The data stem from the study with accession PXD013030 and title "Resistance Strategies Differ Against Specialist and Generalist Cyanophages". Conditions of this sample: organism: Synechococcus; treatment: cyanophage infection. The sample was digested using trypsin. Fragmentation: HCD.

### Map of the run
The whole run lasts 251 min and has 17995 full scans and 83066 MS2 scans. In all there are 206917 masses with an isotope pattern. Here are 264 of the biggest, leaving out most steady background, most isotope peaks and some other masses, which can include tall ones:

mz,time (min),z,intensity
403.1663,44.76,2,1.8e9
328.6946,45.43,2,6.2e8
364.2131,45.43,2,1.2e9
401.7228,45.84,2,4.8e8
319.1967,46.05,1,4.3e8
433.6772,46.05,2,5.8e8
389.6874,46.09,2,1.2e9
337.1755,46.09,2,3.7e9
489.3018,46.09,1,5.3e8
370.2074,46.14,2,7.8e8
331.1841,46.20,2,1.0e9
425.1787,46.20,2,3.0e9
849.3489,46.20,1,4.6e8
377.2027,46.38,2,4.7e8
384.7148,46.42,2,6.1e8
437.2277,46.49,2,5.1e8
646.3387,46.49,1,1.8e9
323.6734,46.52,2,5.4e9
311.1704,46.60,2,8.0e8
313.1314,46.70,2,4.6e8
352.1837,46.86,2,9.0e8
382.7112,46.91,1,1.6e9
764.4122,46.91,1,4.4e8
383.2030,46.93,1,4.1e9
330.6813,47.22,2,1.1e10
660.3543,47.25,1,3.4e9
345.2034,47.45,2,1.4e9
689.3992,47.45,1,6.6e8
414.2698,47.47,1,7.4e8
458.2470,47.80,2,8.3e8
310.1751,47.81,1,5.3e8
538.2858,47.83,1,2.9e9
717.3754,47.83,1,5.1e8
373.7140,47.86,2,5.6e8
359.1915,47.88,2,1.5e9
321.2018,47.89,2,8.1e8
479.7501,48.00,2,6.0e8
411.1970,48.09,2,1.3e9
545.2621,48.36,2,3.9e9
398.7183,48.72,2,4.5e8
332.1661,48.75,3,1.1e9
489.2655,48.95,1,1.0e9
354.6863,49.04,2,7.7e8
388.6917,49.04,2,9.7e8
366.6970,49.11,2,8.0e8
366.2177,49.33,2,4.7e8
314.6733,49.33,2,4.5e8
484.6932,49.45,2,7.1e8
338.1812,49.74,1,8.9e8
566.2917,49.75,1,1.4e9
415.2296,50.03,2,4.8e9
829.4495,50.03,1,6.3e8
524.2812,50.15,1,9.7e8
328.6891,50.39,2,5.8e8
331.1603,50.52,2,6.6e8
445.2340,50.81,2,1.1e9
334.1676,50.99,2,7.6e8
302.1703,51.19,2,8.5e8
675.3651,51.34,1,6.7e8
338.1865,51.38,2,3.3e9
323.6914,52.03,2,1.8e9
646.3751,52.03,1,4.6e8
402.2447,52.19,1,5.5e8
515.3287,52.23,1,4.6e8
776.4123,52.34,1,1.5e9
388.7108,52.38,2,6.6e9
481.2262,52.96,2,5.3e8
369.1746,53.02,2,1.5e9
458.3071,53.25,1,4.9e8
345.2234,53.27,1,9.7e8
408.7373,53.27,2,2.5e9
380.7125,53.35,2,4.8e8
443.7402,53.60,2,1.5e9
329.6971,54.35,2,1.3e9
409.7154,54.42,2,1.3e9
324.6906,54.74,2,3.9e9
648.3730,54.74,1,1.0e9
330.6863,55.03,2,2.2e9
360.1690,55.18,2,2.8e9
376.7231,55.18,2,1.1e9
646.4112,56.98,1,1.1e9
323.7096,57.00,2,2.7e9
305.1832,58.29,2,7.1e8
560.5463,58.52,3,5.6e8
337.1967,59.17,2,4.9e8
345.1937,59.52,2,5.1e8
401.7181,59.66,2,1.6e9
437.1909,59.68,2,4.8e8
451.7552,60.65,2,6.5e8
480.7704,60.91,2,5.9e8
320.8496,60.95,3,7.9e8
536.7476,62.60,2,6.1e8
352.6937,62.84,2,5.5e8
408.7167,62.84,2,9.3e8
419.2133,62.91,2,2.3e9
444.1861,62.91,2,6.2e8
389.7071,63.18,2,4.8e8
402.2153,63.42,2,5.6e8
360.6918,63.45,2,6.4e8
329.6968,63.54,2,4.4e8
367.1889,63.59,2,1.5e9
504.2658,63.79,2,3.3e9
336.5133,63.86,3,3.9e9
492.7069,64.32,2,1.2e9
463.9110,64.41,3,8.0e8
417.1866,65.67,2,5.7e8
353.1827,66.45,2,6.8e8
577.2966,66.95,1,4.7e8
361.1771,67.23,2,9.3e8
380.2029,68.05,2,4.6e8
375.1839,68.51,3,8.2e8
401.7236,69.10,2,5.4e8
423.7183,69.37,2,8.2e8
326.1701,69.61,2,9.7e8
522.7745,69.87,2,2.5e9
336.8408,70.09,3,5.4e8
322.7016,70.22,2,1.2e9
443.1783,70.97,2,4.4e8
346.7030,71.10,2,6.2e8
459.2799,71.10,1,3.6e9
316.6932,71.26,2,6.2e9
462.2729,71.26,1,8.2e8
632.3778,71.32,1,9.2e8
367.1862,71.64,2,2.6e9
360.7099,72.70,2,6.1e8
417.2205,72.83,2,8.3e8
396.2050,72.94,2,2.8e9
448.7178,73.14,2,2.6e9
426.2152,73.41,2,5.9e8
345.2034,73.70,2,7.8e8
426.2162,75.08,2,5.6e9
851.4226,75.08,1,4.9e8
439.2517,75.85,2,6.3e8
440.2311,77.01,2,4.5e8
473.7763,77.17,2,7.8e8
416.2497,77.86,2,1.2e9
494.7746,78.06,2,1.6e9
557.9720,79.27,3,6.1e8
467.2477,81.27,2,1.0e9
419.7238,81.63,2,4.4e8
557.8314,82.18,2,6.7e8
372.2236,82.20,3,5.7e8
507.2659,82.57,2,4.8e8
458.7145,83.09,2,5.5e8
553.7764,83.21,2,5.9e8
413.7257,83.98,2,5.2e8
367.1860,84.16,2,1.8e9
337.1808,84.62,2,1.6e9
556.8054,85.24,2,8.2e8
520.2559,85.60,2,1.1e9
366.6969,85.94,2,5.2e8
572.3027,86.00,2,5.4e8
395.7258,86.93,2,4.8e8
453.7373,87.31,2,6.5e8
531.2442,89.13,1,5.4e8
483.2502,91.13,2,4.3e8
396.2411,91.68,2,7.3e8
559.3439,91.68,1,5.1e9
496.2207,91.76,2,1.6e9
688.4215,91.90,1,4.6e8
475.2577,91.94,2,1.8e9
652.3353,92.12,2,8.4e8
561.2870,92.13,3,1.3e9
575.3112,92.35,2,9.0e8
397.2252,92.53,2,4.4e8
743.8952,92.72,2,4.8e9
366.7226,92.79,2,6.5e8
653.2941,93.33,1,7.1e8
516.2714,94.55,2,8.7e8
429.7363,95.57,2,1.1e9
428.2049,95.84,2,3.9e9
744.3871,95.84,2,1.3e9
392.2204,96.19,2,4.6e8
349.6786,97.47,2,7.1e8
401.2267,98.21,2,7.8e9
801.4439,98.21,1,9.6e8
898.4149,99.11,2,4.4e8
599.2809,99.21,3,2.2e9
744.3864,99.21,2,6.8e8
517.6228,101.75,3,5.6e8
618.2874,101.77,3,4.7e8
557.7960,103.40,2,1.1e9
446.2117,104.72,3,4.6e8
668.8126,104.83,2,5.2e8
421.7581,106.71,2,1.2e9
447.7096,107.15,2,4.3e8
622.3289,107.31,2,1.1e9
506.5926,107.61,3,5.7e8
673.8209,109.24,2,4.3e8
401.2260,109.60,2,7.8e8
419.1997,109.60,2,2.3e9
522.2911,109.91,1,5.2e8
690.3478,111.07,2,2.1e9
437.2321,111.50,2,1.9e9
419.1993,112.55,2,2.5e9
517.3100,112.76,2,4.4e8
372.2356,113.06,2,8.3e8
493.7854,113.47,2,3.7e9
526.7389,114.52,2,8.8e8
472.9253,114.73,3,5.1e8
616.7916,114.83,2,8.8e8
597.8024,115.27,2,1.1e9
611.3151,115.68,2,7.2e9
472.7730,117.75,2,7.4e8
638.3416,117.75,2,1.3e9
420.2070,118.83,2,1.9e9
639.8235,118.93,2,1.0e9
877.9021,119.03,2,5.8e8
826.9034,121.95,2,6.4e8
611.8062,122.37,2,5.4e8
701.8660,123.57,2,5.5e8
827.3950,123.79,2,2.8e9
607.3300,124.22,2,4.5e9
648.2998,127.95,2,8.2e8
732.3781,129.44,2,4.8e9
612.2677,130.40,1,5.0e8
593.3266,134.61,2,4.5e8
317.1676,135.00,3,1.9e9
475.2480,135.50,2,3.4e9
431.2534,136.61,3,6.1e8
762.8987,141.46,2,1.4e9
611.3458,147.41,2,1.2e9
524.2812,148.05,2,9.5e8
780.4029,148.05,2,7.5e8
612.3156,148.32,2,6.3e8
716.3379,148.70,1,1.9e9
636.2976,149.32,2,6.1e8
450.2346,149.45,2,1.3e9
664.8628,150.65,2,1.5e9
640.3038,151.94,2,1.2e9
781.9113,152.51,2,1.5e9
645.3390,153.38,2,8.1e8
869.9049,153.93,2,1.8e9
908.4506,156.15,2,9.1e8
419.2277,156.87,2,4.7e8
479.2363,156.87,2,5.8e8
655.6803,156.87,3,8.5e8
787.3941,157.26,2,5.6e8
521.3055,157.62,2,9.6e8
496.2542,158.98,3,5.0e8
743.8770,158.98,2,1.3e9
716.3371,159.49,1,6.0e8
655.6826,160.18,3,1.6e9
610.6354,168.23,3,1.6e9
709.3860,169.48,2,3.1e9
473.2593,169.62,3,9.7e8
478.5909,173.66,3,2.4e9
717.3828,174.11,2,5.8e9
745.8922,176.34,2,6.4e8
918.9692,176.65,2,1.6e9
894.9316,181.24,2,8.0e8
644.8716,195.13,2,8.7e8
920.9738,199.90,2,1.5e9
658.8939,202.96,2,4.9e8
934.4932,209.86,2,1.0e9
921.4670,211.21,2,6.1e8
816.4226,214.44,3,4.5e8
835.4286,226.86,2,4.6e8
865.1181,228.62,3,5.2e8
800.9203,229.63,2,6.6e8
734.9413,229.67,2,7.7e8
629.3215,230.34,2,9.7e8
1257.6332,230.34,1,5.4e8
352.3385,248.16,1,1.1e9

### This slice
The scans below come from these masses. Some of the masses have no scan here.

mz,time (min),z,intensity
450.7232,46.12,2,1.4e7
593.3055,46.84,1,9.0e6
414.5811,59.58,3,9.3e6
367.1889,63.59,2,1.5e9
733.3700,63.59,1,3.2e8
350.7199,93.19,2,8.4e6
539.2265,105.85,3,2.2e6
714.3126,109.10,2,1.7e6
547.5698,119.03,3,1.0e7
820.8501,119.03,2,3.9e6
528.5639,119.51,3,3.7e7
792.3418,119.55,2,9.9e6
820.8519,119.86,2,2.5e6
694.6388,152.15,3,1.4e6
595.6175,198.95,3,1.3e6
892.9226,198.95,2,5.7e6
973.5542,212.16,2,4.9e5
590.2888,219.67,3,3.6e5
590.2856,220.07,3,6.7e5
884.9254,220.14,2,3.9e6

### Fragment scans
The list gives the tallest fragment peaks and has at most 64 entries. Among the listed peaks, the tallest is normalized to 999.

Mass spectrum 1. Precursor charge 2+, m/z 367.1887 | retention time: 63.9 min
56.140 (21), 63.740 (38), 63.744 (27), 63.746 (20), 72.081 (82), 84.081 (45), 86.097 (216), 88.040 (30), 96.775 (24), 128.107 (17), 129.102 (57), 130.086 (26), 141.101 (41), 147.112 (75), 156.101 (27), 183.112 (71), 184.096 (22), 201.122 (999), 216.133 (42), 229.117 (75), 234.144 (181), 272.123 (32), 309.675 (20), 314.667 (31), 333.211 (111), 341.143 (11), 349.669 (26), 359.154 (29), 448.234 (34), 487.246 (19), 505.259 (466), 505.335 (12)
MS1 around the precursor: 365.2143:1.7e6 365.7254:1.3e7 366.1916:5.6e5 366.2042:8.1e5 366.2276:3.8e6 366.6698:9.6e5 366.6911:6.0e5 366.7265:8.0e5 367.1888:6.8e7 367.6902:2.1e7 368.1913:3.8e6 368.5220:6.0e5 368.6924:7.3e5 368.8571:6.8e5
Candidates:
1) DLGDVSK (prob. 99%)
Ion assignments: 201.122 -> a2; 505.259 -> y5; 86.097 -> imm. L/I; 234.144 -> y2; 333.211 -> y3; 72.081 -> imm. V; 147.112 -> y1; 229.117 -> b2; 129.102 -> y1-18; 84.081 -> imm. K-17; 216.133 -> y2-18; 448.234 -> y4; 272.123 -> internal GDV; 88.040 -> a1; 359.154 -> internal GDVS; 130.086 -> y1-17; 309.675 -> y6^2; 487.246 -> y5-18

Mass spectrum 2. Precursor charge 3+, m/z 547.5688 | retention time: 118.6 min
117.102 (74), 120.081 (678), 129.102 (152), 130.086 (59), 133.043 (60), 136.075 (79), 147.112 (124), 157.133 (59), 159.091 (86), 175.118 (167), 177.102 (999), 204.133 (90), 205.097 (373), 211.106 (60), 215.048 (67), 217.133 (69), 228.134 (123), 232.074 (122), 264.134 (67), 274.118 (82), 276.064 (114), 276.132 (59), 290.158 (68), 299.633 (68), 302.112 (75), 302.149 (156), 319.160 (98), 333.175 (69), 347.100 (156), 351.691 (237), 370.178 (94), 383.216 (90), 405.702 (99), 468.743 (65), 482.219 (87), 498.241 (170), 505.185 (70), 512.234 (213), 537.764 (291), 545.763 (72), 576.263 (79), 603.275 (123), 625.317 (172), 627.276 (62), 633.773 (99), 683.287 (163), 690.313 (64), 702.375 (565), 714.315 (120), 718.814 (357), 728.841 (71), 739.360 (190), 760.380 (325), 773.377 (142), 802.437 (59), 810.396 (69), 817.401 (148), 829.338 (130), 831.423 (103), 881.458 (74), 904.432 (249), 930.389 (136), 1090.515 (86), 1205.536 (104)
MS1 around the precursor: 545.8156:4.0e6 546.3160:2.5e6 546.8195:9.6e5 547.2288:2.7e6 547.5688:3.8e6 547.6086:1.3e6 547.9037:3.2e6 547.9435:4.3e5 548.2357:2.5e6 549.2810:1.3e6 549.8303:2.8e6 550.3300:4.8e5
Candidates:
1) GFAC[+57.0215]DWSDPSK[+57.0215]GEK (prob. 65%)
2) GFAC[+57.0215]DWSDPSKGE[+57.0215]K (prob. 10%)
Ion assignments (top candidate): 177.102 -> a2; 120.081 -> imm. F; 702.375 -> y6; 205.097 -> b2; 718.814 -> y12^2; 904.432 -> y8; 351.691 -> y6^2; 683.287 -> b12^2; 347.100 -> internal AC[+57.0215]D; 129.102 -> y1-18; 817.401 -> y7; 147.112 -> y1; 603.275 -> y10^2; 232.074 -> internal AC[+57.0215]; 276.064 -> internal C[+57.0215]D; 1205.536 -> y10; 159.091 -> imm. W; 1090.515 -> y9; 274.118 -> internal WS; 302.112 -> internal DW; 545.763 -> y9^2; 333.175 -> y3; 133.043 -> imm. C(cam); 130.086 -> y1-17; 276.132 -> b3

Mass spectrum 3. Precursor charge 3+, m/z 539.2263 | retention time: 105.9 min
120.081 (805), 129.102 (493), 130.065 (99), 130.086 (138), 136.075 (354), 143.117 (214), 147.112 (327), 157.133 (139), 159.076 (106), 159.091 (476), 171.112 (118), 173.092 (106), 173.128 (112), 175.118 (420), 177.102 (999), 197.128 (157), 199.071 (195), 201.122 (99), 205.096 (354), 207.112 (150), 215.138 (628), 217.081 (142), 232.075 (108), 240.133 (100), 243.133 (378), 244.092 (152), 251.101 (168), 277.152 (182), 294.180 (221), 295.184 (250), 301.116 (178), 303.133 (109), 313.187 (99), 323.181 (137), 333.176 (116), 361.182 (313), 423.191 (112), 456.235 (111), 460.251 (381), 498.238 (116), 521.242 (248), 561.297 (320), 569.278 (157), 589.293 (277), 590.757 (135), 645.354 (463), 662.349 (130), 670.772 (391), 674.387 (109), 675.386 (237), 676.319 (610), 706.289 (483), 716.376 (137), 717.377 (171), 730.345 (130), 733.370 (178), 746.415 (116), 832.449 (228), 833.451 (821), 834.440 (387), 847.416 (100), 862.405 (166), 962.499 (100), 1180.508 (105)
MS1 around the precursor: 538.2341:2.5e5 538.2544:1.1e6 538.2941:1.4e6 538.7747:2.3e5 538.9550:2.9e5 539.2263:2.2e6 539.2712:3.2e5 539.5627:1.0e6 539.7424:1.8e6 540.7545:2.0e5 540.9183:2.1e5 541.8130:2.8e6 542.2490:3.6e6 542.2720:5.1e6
Candidates:
1) GFAC[+57.0215]DW[+31.9898]SDPSKGEK (prob. 85%)
Ion assignments: 177.102 -> a2; 120.081 -> imm. F; 129.102 -> y1-18; 706.289 -> y12^2; 159.091 -> imm. W; 645.354 -> y6; 205.096 -> b2; 147.112 -> y1; 130.086 -> y1-17; 323.181 -> y6^2; 590.757 -> y10^2; 333.176 -> y3; 1180.508 -> y10; 847.416 -> y8; 313.187 -> internal PSK

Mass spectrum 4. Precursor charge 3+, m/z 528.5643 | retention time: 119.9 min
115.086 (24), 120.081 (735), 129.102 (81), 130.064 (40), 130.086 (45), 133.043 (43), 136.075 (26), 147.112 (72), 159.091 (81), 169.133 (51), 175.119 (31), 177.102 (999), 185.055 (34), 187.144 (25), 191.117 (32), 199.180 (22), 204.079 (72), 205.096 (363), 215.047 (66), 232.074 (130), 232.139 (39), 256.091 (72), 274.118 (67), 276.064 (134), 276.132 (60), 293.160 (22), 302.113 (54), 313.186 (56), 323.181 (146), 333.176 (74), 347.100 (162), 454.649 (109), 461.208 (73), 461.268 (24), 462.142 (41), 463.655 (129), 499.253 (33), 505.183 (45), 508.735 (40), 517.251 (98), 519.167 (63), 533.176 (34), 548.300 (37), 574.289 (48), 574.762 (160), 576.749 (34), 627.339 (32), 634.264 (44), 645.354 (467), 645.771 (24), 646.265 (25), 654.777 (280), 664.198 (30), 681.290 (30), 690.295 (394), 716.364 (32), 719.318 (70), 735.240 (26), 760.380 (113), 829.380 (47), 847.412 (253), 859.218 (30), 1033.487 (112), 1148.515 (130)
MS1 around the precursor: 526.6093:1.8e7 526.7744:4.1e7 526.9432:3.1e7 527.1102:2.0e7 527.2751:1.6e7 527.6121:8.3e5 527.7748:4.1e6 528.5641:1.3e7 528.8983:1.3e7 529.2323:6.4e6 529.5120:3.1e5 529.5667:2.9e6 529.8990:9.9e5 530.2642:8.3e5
Against scan 3, this peptide measures about 31.99 Da lighter. The peaks in common include scan 3's b2, y1, y3, y6, y6^2 and y8. Moved by the same mass, divided by the ion's charge: that scan's y10 to 1148.515, y10^2 to 574.762, y12^2 to 690.295.
Candidates:
1) GFAC[+57.0215]DWSDPSKGEK (prob. 99%)
Ion assignments: 177.102 -> a2; 120.081 -> imm. F; 645.354 -> y6; 690.295 -> y12^2; 205.096 -> b2; 847.412 -> y8; 347.100 -> internal AC[+57.0215]D; 574.762 -> y10^2; 323.181 -> y6^2; 276.064 -> internal C[+57.0215]D; 232.074 -> internal AC[+57.0215]; 1148.515 -> y10; 760.380 -> y7; 1033.487 -> y9; 517.251 -> y9^2; 159.091 -> imm. W; 129.102 -> y1-18; 333.176 -> y3; 147.112 -> y1; 204.079 -> internal AC[+57.0215]-28; 274.118 -> internal WS; 276.132 -> b3; 313.186 -> internal PSK; 302.113 -> internal DW; 130.086 -> y1-17; 133.043 -> imm. C(cam); 462.142 -> internal C[+57.0215]DW; 508.735 -> y9-17^2; 548.300 -> y5; 533.176 -> b5-18; 627.339 -> y6-18; 681.290 -> y12-18^2; 461.268 -> y4

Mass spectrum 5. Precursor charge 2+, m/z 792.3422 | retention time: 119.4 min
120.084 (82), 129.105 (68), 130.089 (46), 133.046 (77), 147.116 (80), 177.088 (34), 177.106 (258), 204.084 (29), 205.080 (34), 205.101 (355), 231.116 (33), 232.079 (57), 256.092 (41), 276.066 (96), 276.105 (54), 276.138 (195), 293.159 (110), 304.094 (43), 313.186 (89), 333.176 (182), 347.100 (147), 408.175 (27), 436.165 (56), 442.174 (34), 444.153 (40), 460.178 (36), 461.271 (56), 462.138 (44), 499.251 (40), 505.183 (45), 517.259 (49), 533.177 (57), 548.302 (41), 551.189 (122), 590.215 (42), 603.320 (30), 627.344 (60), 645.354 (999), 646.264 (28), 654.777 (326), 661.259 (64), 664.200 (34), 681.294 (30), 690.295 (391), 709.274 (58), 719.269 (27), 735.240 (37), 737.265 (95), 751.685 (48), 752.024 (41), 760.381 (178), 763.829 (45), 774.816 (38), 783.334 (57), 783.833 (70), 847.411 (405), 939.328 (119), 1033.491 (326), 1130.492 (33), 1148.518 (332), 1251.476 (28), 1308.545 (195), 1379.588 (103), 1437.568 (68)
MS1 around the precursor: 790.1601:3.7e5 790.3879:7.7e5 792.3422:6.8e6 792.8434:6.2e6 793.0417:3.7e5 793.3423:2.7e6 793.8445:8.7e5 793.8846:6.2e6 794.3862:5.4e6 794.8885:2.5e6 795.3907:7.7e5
The same neutral mass as scan 4, in a different charge state and at about the same time. Recurring here: scan 4's y4, y5, y6, y7, y8, y9, y10 and y12^2.
Candidates:
1) GFAC[+57.0215]DWSDPSKGEK (prob. 99%)
Ion assignments: 645.354 -> y6; 847.411 -> y8; 690.295 -> y12^2; 1148.518 -> y10; 1033.491 -> y9; 333.176 -> y3; 760.381 -> y7; 347.100 -> internal AC[+57.0215]D; 551.189 -> b5; 939.328 -> b8; 1379.588 -> y12; 276.066 -> internal C[+57.0215]D; 737.265 -> b6; 313.186 -> internal PSK; 783.833 -> precursor-17^2; 1437.568 -> b13; 627.344 -> y6-18; 709.274 -> a6; 783.334 -> precursor-18^2; 533.177 -> b5-18; 436.165 -> b4; 461.271 -> y4; 763.829 -> y13^2; 548.302 -> y5; 499.251 -> internal PSKGE; 681.294 -> y12-18^2

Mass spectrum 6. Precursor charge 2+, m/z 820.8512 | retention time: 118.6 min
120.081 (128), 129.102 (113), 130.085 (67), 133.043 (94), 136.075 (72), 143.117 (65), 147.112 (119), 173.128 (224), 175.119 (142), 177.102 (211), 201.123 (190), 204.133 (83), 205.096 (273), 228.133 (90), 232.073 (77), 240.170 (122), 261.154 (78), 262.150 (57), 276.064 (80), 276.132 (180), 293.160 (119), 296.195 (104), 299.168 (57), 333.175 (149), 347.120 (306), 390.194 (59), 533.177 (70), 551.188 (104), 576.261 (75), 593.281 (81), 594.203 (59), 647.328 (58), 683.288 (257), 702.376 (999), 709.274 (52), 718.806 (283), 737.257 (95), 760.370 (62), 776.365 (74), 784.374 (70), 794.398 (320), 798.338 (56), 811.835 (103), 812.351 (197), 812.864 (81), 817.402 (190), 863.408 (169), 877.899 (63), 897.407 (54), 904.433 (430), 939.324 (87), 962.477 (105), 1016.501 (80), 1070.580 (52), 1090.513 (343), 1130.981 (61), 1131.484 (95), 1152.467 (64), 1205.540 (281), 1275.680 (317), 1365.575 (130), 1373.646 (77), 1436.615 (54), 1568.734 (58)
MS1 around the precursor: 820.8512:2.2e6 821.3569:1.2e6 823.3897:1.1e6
Candidates:
1) GFAC[+57.0215]DWSDPSK[+57.0215]GEK (prob. 40%)
2) GFAC[+57.0215]DWSDPSKGE[+57.0215]K (prob. 35%)
Ion assignments (top candidate): 702.376 -> y6; 904.433 -> y8; 1090.513 -> y9; 718.806 -> y12^2; 1205.540 -> y10; 205.096 -> b2; 177.102 -> a2; 817.402 -> y7; 276.132 -> b3; 333.175 -> y3; 120.081 -> imm. F; 147.112 -> y1; 129.102 -> y1-18; 551.188 -> b5; 133.043 -> imm. C(cam); 939.324 -> b8; 276.064 -> internal C[+57.0215]D; 232.073 -> internal AC[+57.0215]; 533.177 -> b5-18; 130.085 -> y1-17; 1436.615 -> y12

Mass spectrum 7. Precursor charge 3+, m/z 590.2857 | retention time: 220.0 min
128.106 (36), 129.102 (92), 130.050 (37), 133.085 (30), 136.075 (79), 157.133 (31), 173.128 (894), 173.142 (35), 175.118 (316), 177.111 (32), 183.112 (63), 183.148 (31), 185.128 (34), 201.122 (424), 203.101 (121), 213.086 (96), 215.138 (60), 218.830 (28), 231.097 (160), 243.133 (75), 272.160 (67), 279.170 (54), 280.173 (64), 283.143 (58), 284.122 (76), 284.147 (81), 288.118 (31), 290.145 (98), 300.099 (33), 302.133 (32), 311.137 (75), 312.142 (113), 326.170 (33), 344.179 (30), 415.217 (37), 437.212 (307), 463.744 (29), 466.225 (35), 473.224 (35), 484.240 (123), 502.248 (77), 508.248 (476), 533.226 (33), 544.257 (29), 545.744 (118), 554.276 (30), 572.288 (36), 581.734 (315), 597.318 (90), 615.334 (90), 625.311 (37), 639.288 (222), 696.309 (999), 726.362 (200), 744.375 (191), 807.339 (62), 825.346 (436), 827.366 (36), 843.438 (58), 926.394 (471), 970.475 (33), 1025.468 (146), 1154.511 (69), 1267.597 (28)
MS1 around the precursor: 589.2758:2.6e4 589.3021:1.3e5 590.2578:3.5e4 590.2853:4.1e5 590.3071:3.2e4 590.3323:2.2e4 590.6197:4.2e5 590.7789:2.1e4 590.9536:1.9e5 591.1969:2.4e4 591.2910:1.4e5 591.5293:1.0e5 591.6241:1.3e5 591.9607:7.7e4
Candidates:
1) SLATELEVTEGMAFDR (prob. 99%)
Ion assignments: 696.309 -> y6; 173.128 -> a2; 508.248 -> y4; 926.394 -> y8; 825.346 -> y7; 201.122 -> b2; 175.118 -> y1; 437.212 -> y3; 639.288 -> y5; 726.362 -> b7-18; 744.375 -> b7; 231.097 -> internal TE; 1025.468 -> y9; 484.240 -> b5-18; 203.101 -> internal TE-28; 290.145 -> y2; 213.086 -> internal TE-18; 597.318 -> b6-18; 615.334 -> b6; 502.248 -> b5; 284.122 -> internal ATE-18; 243.133 -> internal EL; 1154.511 -> y10; 272.160 -> b3; 183.112 -> b2-18; 807.339 -> y7-18; 215.138 -> internal EL-28; 843.438 -> b8; 415.217 -> internal LATE; 473.224 -> internal TELE; 185.128 -> internal LA; 326.170 -> internal TEL-18; 302.133 -> internal ATE; 157.133 -> internal LA-28; 288.118 -> internal TEG; 344.179 -> internal TEL; 1267.597 -> y11

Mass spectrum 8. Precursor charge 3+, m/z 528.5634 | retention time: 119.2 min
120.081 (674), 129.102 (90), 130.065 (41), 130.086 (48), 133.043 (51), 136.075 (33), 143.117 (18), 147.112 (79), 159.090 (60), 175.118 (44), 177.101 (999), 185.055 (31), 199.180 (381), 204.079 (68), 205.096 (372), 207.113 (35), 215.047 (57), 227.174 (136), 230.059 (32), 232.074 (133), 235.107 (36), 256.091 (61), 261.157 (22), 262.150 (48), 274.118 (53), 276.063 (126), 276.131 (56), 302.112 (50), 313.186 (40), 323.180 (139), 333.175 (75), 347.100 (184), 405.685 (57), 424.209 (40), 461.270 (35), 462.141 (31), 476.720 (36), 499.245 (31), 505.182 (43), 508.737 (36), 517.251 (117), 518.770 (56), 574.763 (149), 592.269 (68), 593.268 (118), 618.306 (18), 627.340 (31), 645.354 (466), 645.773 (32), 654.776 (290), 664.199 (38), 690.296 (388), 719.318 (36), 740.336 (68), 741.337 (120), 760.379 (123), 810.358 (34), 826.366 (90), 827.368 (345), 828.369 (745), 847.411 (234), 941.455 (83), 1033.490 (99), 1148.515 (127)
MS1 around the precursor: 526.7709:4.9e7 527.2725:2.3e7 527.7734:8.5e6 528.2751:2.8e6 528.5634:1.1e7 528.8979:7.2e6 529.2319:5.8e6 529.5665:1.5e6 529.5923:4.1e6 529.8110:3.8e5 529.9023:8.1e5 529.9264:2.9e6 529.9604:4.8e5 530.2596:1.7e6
Same neutral mass as scan 5, in a different charge state and at about the same time. The peaks in common include scan 5's y3, y4, y6, y7, y8, y9, y10 and y12^2.
Candidates:
1) GFAC[+57.0215]DWSDPSKGEK (prob. 99%)
Ion assignments: 177.101 -> a2; 120.081 -> imm. F; 645.354 -> y6; 690.296 -> y12^2; 205.096 -> b2; 847.411 -> y8; 347.100 -> internal AC[+57.0215]D; 574.763 -> y10^2; 323.180 -> y6^2; 232.074 -> internal AC[+57.0215]; 1148.515 -> y10; 276.063 -> internal C[+57.0215]D; 760.379 -> y7; 517.251 -> y9^2; 1033.490 -> y9; 129.102 -> y1-18; 147.112 -> y1; 333.175 -> y3; 204.079 -> internal AC[+57.0215]-28; 159.090 -> imm. W; 276.131 -> b3; 274.118 -> internal WS; 133.043 -> imm. C(cam); 302.112 -> internal DW; 130.086 -> y1-17; 313.186 -> internal PSK; 424.209 -> y8^2; 508.737 -> y9-17^2; 461.270 -> y4; 499.245 -> internal PSKGE; 627.340 -> y6-18; 462.141 -> internal C[+57.0215]DW

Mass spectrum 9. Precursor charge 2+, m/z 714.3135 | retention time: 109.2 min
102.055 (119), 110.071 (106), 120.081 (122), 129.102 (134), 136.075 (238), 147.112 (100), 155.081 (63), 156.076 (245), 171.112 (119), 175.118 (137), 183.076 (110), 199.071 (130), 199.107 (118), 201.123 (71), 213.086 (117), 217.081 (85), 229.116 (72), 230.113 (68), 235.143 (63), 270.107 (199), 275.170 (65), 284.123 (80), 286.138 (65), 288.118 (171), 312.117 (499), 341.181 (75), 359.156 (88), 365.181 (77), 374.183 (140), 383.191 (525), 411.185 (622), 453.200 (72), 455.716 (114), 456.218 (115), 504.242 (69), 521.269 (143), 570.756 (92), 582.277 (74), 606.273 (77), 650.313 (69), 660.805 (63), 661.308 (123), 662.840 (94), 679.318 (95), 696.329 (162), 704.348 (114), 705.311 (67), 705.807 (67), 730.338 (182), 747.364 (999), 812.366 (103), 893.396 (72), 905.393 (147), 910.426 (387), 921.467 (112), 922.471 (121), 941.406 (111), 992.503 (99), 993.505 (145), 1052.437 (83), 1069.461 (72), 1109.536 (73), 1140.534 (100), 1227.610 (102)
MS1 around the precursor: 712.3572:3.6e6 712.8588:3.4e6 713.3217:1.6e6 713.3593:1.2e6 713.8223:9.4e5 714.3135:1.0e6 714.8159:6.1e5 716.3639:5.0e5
Candidates:
1) DTAAQETEHAFAH (prob. 99%)
Ion assignments: 156.076 -> y1; 270.107 -> b3-18; 288.118 -> b3; 374.183 -> y3; 199.071 -> b2-18; 120.081 -> imm. F; 102.055 -> imm. E; 941.406 -> y8; 110.071 -> imm. H; 812.366 -> y7; 570.756 -> y10^2; 359.156 -> b4; 217.081 -> b2; 1052.437 -> y9-17; 606.273 -> y11^2; 582.277 -> y5; 1069.461 -> y9; 705.311 -> precursor-18^2; 705.807 -> precursor-18^2 13C

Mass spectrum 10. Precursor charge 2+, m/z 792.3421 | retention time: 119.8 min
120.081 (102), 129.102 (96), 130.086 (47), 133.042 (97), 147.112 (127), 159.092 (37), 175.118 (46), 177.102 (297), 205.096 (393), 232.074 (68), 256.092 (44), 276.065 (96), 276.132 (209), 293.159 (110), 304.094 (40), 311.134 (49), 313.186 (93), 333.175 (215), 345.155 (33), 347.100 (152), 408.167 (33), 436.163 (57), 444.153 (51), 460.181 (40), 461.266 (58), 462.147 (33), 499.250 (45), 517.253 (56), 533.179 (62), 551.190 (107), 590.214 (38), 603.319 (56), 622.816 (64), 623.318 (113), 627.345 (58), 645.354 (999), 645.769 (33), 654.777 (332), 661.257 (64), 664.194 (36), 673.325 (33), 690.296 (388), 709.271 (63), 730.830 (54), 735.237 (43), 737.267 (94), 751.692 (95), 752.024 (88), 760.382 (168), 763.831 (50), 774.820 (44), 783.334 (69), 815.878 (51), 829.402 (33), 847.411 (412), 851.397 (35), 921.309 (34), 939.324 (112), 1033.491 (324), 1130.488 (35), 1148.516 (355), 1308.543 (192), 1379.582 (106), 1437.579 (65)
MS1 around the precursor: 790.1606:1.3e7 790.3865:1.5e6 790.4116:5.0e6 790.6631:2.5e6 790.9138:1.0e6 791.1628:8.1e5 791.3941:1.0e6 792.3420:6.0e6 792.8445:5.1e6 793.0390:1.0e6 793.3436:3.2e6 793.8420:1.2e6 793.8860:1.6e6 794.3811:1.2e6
The same precursor as scan 5 and at about the same time. Shared peaks include that scan's y6, y7, y8, y9, y10, y12, y12^2 and y13^2.
Candidates:
1) GFAC[+57.0215]DWSDPSKGEK (prob. 99%)
Ion assignments: 645.354 -> y6; 847.411 -> y8; 205.096 -> b2; 690.296 -> y12^2; 1148.516 -> y10; 1033.491 -> y9; 177.102 -> a2; 333.175 -> y3; 276.132 -> b3; 760.382 -> y7; 347.100 -> internal AC[+57.0215]D; 147.112 -> y1; 939.324 -> b8; 551.190 -> b5; 1379.582 -> y12; 120.081 -> imm. F; 133.042 -> imm. C(cam); 276.065 -> internal C[+57.0215]D; 129.102 -> y1-18; 737.267 -> b6; 313.186 -> internal PSK; 783.334 -> precursor-18^2; 232.074 -> internal AC[+57.0215]; 1437.579 -> b13; 709.271 -> a6; 533.179 -> b5-18; 461.266 -> y4; 627.345 -> y6-18; 436.163 -> b4; 517.253 -> y9^2; 763.831 -> y13^2; 130.086 -> y1-17; 499.250 -> internal PSKGE; 159.092 -> imm. W; 921.309 -> b8-18; 408.167 -> a4; 829.402 -> y8-18

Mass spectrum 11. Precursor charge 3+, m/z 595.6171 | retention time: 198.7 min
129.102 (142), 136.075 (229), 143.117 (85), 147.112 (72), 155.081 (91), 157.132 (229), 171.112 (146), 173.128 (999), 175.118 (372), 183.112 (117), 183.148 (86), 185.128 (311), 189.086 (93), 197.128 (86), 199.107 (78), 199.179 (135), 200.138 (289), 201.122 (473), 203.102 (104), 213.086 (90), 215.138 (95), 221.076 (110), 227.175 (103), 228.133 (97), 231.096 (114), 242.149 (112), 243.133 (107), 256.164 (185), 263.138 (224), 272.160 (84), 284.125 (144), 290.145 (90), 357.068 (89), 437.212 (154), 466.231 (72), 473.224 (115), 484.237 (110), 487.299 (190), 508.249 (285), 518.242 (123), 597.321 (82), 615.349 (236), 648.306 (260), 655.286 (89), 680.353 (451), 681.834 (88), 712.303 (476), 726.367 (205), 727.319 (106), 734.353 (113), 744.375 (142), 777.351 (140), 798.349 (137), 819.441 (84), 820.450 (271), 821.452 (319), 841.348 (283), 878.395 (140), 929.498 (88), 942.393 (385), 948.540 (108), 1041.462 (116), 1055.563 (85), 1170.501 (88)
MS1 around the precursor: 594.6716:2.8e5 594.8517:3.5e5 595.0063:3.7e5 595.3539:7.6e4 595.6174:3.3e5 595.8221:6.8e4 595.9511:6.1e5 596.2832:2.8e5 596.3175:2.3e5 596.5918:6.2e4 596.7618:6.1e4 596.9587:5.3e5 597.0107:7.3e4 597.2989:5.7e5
Against scan 7, the neutral mass is about 15.99 Da heavier. Recurring here: scan 7's b2, b3, b7, y1, y2, y3 and y4. Moved by the same mass: that scan's y5 to 655.286, y6 to 712.303, y7 to 841.348, y8 to 942.393, y9 to 1041.462.
Candidates:
1) SLATELEVTEGM[+15.9949]AFDR (prob. 99%)
Ion assignments: 173.128 -> a2; 712.303 -> y6; 201.122 -> b2; 942.393 -> y8; 175.118 -> y1; 185.128 -> internal LA; 508.249 -> y4; 841.348 -> y7; 648.306 -> y6-64; 157.132 -> internal LA-28; 726.367 -> b7-18; 437.212 -> y3; 744.375 -> b7; 878.395 -> y8-64; 777.351 -> y7-64; 183.112 -> b2-18; 1041.462 -> y9; 473.224 -> internal TELE; 231.096 -> internal TE; 484.237 -> b5-18; 243.133 -> internal EL; 203.102 -> internal TE-28; 215.138 -> internal EL-28; 290.145 -> y2; 213.086 -> internal TE-18; 655.286 -> y5; 1170.501 -> y10; 272.160 -> b3; 597.321 -> b6-18

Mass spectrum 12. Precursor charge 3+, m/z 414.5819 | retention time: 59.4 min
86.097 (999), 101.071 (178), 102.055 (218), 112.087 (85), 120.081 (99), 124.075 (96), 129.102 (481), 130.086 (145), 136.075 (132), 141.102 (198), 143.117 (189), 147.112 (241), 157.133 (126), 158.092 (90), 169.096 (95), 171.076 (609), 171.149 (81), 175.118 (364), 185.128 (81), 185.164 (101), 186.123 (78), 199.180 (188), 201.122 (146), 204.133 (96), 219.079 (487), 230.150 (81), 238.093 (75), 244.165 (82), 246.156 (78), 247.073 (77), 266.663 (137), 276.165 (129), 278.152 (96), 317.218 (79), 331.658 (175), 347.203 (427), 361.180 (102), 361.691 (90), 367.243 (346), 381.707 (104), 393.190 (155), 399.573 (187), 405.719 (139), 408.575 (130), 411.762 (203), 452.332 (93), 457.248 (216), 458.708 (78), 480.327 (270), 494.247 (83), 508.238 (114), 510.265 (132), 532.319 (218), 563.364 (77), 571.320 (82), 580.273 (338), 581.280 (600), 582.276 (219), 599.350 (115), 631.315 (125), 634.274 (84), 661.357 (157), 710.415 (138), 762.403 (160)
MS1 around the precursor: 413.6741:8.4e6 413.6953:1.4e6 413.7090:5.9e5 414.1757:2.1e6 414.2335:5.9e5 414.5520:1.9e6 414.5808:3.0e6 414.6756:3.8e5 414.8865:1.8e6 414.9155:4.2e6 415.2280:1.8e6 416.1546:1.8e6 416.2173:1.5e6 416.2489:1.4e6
Candidates:
1) RPLITEK[+57.0215]ATR (prob. 75%)
Ion assignments: 86.097 -> imm. L/I; 347.203 -> y3; 175.118 -> y1; 367.243 -> b3; 480.327 -> b4; 102.055 -> imm. E; 532.319 -> y4; 762.403 -> y6; 661.357 -> y5; 710.415 -> b6; 266.663 -> y4^2; 408.575 -> precursor-18^3; 276.165 -> y2; 381.707 -> y6^2; 452.332 -> a4; 158.092 -> y1-17; 112.087 -> imm. R-17; 563.364 -> b5-18

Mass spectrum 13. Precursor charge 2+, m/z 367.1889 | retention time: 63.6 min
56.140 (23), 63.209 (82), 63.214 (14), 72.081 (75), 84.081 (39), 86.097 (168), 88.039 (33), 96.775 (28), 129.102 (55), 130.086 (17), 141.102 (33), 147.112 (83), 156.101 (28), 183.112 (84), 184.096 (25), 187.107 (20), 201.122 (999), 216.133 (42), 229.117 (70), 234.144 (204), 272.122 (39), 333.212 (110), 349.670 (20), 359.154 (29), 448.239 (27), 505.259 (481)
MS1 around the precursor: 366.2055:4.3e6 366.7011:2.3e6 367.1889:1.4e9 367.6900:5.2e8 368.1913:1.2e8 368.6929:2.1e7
The same precursor as scan 1 and at about the same time. Shared peaks include scan 1's b2, y1, y2, y3, y4 and y5.
Candidates:
1) DLGDVSK (prob. 99%)
Ion assignments: 201.122 -> a2; 505.259 -> y5; 234.144 -> y2; 86.097 -> imm. L/I; 333.212 -> y3; 147.112 -> y1; 72.081 -> imm. V; 229.117 -> b2; 129.102 -> y1-18; 216.133 -> y2-18; 272.122 -> internal GDV; 84.081 -> imm. K-17; 88.039 -> a1; 359.154 -> internal GDVS; 448.239 -> y4; 187.107 -> internal VS; 130.086 -> y1-17

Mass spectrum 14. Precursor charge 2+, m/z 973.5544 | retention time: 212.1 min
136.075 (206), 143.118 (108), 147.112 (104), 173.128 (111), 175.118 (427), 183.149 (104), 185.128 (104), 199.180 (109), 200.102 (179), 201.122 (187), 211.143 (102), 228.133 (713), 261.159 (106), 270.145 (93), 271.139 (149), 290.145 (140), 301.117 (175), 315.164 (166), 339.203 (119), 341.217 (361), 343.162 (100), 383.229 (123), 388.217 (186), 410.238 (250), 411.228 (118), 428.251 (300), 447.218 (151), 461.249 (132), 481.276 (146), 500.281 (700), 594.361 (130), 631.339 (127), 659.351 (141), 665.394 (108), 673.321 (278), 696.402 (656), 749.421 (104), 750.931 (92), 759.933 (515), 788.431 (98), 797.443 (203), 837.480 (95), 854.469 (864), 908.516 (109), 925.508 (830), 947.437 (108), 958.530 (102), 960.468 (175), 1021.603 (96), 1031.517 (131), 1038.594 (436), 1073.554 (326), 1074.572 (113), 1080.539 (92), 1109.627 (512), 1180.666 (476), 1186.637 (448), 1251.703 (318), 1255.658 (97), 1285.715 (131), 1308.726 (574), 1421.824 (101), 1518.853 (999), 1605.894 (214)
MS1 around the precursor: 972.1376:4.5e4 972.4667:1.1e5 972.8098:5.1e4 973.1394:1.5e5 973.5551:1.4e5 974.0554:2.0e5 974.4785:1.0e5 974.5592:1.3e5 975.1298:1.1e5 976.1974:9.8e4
Candidates:
1) LNLSPLGAAALAGTPVPIDR (prob. 99%)
Ion assignments: 1518.853 -> y16; 854.469 -> y8; 925.508 -> y9; 228.133 -> b2; 500.281 -> y4; 696.402 -> y6; 1308.726 -> y14; 759.933 -> y16^2; 1109.627 -> y11; 1180.666 -> y12; 1038.594 -> y10; 175.118 -> y1; 341.217 -> b3; 1251.703 -> y13; 428.251 -> b4; 410.238 -> b4-18; 1605.894 -> y17; 797.443 -> y7; 201.122 -> internal LS; 200.102 -> internal GAA; 315.164 -> internal NLS; 271.139 -> internal GAAA; 481.276 -> internal PLGAAA; 290.145 -> y2; 339.203 -> internal PLGA; 173.128 -> internal LS-28; 908.516 -> b10; 183.149 -> internal PL-28; 749.421 -> b8-17; 185.128 -> internal AL; 211.143 -> internal PL; 1021.603 -> b11; 837.480 -> b9; 750.931 -> y16-18^2

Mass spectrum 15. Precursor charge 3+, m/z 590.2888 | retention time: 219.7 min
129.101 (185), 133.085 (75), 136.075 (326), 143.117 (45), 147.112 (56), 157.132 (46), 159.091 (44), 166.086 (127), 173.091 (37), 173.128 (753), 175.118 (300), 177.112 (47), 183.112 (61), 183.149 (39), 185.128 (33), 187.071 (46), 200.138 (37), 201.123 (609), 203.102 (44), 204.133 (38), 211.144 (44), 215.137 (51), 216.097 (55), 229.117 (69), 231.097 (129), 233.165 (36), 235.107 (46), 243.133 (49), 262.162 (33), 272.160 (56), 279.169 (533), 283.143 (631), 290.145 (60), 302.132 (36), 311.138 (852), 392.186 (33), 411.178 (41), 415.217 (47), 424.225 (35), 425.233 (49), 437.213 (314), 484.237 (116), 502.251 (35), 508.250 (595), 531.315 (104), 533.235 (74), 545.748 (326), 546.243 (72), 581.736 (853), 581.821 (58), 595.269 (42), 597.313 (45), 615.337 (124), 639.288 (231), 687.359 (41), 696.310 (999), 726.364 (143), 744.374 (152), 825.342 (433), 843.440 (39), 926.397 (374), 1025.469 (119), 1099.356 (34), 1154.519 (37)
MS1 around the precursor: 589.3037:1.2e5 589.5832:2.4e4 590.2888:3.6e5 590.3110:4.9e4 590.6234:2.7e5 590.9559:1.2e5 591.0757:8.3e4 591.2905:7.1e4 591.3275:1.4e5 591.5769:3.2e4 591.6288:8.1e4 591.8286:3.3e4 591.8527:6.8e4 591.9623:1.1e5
Same precursor as scan 7 and at about the same time. Shared peaks include that scan's y2, y3, y4, y5, y6, y8, y9 and y10.
Candidates:
1) SLATELEVTEGMAFDR (prob. 90%)
Ion assignments: 696.310 -> y6; 173.128 -> a2; 201.123 -> b2; 508.250 -> y4; 926.397 -> y8; 437.213 -> y3; 175.118 -> y1; 639.288 -> y5; 744.374 -> b7; 726.364 -> b7-18; 231.097 -> internal TE; 615.337 -> b6; 1025.469 -> y9; 484.237 -> b5-18; 229.117 -> internal EV; 183.112 -> b2-18; 290.145 -> y2; 272.160 -> b3; 215.137 -> internal EL-28; 243.133 -> internal EL; 415.217 -> internal LATE; 157.132 -> internal LA-28; 187.071 -> internal EG; 203.102 -> internal TE-28; 843.440 -> b8; 1154.519 -> y10; 173.091 -> internal AT; 302.132 -> internal ATE; 502.251 -> b5; 185.128 -> internal LA

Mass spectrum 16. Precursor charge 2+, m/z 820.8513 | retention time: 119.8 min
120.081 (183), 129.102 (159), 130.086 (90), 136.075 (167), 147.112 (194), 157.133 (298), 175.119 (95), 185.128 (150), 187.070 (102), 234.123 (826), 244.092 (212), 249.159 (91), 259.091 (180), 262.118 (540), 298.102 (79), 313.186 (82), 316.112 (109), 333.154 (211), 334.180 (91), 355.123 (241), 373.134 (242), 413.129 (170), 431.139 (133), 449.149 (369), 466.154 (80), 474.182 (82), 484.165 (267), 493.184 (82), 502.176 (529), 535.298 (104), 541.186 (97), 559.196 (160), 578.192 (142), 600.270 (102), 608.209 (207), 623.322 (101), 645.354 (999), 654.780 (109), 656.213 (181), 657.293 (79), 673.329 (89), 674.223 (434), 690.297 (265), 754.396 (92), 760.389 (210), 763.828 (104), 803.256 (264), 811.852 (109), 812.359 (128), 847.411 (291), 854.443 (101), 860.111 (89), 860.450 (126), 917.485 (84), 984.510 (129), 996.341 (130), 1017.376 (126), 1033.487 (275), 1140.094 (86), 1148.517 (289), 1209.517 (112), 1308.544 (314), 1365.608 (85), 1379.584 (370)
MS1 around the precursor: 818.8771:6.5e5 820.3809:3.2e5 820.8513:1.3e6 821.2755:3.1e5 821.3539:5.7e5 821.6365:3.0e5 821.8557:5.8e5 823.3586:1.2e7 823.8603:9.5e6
Against scan 4, this peptide measures about 57.02 Da heavier. The peaks in common include that scan's y1, y6, y7, y8, y9, y10 and y12^2. Shifted by that mass: that scan's b2 to 262.118, b3 to 333.154.
Candidates:
1) [+57.0215]-GFAC[+57.0215]DWSDPSKGEK (prob. 80%)
Ion assignments: 645.354 -> y6; 234.123 -> a2; 262.118 -> b2; 1379.584 -> y12; 847.411 -> y8; 1148.517 -> y10; 1033.487 -> y9; 690.297 -> y12^2; 333.154 -> b3; 760.389 -> y7; 608.209 -> b5; 147.112 -> y1; 120.081 -> imm. F; 129.102 -> y1-18; 996.341 -> b8; 812.359 -> precursor-18^2 13C; 811.852 -> precursor-18^2; 763.828 -> y13^2; 187.070 -> internal GE; 130.086 -> y1-17; 313.186 -> internal PSK; 493.184 -> b4

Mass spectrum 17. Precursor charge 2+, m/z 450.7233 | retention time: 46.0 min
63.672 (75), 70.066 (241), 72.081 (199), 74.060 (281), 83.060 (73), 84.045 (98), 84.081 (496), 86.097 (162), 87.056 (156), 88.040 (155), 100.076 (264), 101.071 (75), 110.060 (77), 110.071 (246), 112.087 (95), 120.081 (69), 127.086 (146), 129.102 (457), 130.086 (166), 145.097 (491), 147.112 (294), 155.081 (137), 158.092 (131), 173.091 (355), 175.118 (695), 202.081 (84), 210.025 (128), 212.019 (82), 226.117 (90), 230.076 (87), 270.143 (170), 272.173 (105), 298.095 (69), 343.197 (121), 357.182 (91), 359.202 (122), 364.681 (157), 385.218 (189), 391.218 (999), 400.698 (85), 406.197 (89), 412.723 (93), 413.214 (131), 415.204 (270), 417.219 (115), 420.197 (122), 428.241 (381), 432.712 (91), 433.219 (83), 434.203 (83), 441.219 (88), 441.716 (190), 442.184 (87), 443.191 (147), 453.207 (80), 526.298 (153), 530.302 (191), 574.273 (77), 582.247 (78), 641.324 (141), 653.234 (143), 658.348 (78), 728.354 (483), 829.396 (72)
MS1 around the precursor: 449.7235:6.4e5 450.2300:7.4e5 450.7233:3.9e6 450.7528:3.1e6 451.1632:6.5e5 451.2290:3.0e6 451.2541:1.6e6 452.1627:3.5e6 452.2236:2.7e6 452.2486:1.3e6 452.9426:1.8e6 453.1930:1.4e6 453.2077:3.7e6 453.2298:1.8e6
Candidates:
1) ATSDLHEK (prob. 99%)
Ion assignments: 84.081 -> imm. K-17; 145.097 -> a2; 728.354 -> y6; 129.102 -> y1-18; 173.091 -> b2; 147.112 -> y1; 74.060 -> imm. T; 415.204 -> y7^2; 110.071 -> imm. H; 441.716 -> precursor-18^2; 130.086 -> y1-17; 86.097 -> imm. L/I; 364.681 -> y6^2; 88.040 -> imm. D; 526.298 -> y4; 641.324 -> y5; 155.081 -> b2-18; 413.214 -> y3; 84.045 -> imm. E-18; 406.197 -> y7-18^2; 453.207 -> internal SDLH; 829.396 -> y7

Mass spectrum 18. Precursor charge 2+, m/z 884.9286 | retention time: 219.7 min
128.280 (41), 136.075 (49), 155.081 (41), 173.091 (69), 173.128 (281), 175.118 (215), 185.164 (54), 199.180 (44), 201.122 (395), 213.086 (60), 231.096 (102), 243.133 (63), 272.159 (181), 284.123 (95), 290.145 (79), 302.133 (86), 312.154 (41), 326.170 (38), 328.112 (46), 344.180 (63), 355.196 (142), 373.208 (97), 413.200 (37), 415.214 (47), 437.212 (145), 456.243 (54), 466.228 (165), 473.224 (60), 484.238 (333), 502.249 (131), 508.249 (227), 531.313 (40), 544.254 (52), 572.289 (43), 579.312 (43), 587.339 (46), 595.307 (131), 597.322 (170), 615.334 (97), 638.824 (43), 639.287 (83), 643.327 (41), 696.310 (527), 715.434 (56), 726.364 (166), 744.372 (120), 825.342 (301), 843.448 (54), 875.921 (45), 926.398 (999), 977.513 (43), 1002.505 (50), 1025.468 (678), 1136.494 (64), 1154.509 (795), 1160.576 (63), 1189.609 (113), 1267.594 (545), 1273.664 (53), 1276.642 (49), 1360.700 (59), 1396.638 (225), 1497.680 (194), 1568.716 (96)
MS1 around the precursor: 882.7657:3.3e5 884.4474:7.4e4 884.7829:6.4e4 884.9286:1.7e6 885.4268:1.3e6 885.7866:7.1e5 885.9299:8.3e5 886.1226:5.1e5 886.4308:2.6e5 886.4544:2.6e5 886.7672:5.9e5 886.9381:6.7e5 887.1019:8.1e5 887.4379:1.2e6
The same neutral mass as scan 15, at another charge and at about the same time. Recurring here: that scan's y2, y3, y4, y5, y6, y8, y9 and y10.
Candidates:
1) SLATELEVTEGMAFDR (prob. 90%)
Ion assignments: 926.398 -> y8; 1154.509 -> y10; 1025.468 -> y9; 1267.594 -> y11; 696.310 -> y6; 201.122 -> b2; 484.238 -> b5-18; 173.128 -> a2; 508.249 -> y4; 1396.638 -> y12; 175.118 -> y1; 1497.680 -> y13; 272.159 -> b3; 597.322 -> b6-18; 726.364 -> b7-18; 437.212 -> y3; 355.196 -> b4-18; 502.249 -> b5; 744.372 -> b7; 231.096 -> internal TE; 373.208 -> b4; 615.334 -> b6; 1568.716 -> y14; 284.123 -> internal ATE-18; 302.133 -> internal ATE; 639.287 -> y5; 290.145 -> y2; 173.091 -> internal AT; 1136.494 -> y10-18; 243.133 -> internal EL; 344.180 -> internal TEL; 213.086 -> internal TE-18; 473.224 -> internal TELE; 843.448 -> b8; 415.214 -> internal LATE; 587.339 -> a6; 875.921 -> precursor-18^2; 155.081 -> internal AT-18; 326.170 -> internal TEL-18

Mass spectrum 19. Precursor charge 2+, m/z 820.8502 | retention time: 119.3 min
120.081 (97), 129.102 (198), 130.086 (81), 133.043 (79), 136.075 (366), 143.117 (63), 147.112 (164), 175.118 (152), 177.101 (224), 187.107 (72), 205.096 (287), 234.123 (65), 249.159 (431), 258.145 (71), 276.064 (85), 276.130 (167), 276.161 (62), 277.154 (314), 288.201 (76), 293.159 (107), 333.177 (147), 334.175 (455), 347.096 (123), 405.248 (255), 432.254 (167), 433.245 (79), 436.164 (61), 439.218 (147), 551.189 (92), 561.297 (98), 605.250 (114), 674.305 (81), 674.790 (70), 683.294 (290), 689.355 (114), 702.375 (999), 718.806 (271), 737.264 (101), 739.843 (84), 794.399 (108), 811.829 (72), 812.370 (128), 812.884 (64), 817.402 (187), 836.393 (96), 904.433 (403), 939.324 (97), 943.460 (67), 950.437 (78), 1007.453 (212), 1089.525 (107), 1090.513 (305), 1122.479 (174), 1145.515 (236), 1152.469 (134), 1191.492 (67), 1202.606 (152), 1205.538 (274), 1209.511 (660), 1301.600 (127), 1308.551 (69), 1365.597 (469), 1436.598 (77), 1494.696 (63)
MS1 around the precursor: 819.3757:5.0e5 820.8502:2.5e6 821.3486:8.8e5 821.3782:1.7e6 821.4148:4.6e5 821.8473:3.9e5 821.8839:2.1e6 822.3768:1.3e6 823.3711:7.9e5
Candidates: not identified

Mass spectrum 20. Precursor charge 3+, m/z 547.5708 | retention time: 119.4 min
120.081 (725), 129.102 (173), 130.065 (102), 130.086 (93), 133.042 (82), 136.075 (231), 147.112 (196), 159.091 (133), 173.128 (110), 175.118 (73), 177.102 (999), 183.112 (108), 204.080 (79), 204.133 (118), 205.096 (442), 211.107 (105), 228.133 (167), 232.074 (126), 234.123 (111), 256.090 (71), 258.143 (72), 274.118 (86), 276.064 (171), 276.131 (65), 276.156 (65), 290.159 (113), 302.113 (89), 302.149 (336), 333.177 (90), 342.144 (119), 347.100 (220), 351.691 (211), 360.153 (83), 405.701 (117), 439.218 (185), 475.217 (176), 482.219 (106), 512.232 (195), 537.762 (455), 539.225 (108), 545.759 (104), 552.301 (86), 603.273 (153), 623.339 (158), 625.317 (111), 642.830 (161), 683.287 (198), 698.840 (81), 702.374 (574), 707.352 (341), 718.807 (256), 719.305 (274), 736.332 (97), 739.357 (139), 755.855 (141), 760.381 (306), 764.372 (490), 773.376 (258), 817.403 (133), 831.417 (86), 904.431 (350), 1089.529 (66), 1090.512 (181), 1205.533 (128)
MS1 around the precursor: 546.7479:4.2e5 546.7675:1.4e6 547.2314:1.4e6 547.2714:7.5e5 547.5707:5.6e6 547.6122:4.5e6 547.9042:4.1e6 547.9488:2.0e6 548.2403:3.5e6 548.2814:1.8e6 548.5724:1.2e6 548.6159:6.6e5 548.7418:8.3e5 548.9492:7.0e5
Relative to scan 4, the neutral mass is about 57.02 Da heavier. Recurring here: scan 4's b2, b3, y1 and y3. Shifted by that mass, divided by the ion's charge: scan 4's y6 to 702.374, y6^2 to 351.691, y7 to 817.403, y8 to 904.431, y9 to 1090.512.
Candidates:
1) GFAC[+57.0215]DWSDPSK[+57.0215]GEK (prob. 70%)
Ion assignments: 177.102 -> a2; 120.081 -> imm. F; 702.374 -> y6; 205.096 -> b2; 904.431 -> y8; 719.305 -> y12^2 13C; 718.807 -> y12^2; 347.100 -> internal AC[+57.0215]D; 351.691 -> y6^2; 147.112 -> y1; 1090.512 -> y9; 129.102 -> y1-18; 276.064 -> internal C[+57.0215]D; 603.273 -> y10^2; 817.403 -> y7; 159.091 -> imm. W; 1205.533 -> y10; 232.074 -> internal AC[+57.0215]; 545.759 -> y9^2; 130.086 -> y1-17; 333.177 -> y3; 302.113 -> internal DW; 274.118 -> internal WS; 133.042 -> imm. C(cam); 204.080 -> internal AC[+57.0215]-28; 258.143 -> y2-18; 276.131 -> b3; 276.156 -> y2

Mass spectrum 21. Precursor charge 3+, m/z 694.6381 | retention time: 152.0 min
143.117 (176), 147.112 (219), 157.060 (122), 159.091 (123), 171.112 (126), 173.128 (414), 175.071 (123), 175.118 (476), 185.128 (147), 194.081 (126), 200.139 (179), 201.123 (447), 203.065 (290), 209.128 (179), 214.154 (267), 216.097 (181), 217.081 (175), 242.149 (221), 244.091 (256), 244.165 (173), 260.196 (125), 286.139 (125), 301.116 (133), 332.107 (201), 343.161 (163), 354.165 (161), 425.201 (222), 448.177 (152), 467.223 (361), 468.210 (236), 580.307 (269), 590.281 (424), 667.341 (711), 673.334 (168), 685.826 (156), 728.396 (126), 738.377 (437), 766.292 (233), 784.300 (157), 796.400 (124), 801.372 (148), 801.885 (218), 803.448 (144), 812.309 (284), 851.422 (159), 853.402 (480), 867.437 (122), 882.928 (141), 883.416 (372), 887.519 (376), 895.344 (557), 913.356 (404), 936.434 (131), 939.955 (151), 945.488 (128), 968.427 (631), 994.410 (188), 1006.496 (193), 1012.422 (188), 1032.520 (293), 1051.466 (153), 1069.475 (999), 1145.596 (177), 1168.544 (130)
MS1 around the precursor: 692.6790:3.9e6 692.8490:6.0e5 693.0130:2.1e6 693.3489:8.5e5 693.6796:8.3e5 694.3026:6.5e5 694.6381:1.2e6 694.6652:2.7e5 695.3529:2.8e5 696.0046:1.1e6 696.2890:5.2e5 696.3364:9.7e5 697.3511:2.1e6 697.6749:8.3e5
Candidates:
1) EAHAC[+57.0215]GWTVTDDASLYER selected as M+1 (prob. 99%)
Ion assignments: 1069.475 -> y9; 667.341 -> y5; 968.427 -> y8; 895.344 -> b8-18; 853.402 -> y7; 175.118 -> y1; 201.123 -> internal TV; 738.377 -> y6; 173.128 -> internal TV-28; 913.356 -> b8; 467.223 -> y3; 812.309 -> b7; 580.307 -> y4; 332.107 -> internal TDD; 994.410 -> b9-18; 1012.422 -> b9; 217.081 -> internal TD; 1051.466 -> y9-18; 448.177 -> b8-18^2; 1168.544 -> y10; 159.091 -> imm. W

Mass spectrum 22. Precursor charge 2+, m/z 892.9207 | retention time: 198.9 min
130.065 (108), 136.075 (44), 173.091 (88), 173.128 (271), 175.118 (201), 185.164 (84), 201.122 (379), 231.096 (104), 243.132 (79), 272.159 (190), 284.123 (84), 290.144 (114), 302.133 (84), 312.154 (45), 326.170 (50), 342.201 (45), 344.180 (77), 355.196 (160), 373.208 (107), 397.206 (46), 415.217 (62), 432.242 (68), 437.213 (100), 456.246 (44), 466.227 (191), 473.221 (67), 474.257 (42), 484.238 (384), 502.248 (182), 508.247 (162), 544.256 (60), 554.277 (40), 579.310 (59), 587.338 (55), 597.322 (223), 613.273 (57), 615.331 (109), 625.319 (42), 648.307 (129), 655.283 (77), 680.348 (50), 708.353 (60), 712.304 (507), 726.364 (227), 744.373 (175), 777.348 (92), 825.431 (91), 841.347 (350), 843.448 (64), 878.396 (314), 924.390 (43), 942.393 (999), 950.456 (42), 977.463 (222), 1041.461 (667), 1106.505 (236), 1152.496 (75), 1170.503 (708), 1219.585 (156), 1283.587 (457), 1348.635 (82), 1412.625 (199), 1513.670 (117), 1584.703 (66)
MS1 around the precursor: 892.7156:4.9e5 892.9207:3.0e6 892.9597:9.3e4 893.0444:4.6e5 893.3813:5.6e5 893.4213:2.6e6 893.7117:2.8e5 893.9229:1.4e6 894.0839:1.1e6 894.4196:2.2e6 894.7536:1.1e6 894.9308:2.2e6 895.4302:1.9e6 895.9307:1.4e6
Same neutral mass as scan 11, at another charge and at about the same time. Recurring here: that scan's y3, y4, y5, y6, y7, y8, y9 and y10.
Candidates:
1) SLATELEVTEGM[+15.9949]AFDR (prob. 99%)
Ion assignments: 942.393 -> y8; 1170.503 -> y10; 1041.461 -> y9; 712.304 -> y6; 1283.587 -> y11; 484.238 -> b5-18; 201.122 -> b2; 841.347 -> y7; 878.396 -> y8-64; 173.128 -> a2; 1106.505 -> y10-64; 726.364 -> b7-18; 597.322 -> b6-18; 977.463 -> y9-64; 175.118 -> y1; 1412.625 -> y12; 272.159 -> b3; 502.248 -> b5; 744.373 -> b7; 508.247 -> y4; 355.196 -> b4-18; 1219.585 -> y11-64; 648.307 -> y6-64; 1513.670 -> y13; 290.144 -> y2; 615.331 -> b6; 373.208 -> b4; 231.096 -> internal TE; 437.213 -> y3; 777.348 -> y7-64; 825.431 -> b8-18; 173.091 -> internal AT; 284.123 -> internal ATE-18; 302.133 -> internal ATE; 1348.635 -> b13; 243.132 -> internal EL; 655.283 -> y5; 344.180 -> internal TEL; 1152.496 -> y10-18; 473.221 -> internal TELE; 1584.703 -> y14; 843.448 -> b8; 415.217 -> internal LATE; 587.338 -> a6; 326.170 -> internal TEL-18; 342.201 -> internal LEV; 924.390 -> y8-18

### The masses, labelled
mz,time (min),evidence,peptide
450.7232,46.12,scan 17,ATSDLHEK
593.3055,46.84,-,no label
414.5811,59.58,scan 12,RPLITEK[+57.0215]ATR (uncertain)
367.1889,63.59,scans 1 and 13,DLGDVSK
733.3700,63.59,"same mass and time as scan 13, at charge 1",DLGDVSK
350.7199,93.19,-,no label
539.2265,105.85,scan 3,GFAC[+57.0215]DW[+31.9898]SDPSKGEK
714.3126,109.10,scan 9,DTAAQETEHAFAH
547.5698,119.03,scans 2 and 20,GFAC[+57.0215]DWSDPSK[+57.0215]GEK (uncertain)
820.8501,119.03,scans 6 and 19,GFAC[+57.0215]DWSDPSK[+57.0215]GEK (only a guess)
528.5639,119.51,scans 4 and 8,GFAC[+57.0215]DWSDPSKGEK
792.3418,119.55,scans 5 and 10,GFAC[+57.0215]DWSDPSKGEK
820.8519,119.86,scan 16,[+57.0215]-GFAC[+57.0215]DWSDPSKGEK (uncertain)
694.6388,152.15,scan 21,EAHAC[+57.0215]GWTVTDDASLYER selected as M+1
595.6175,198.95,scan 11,SLATELEVTEGM[+15.9949]AFDR
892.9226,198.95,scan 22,SLATELEVTEGM[+15.9949]AFDR
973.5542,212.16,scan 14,LNLSPLGAAALAGTPVPIDR
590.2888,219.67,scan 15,SLATELEVTEGMAFDR
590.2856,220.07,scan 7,SLATELEVTEGMAFDR
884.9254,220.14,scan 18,SLATELEVTEGMAFDR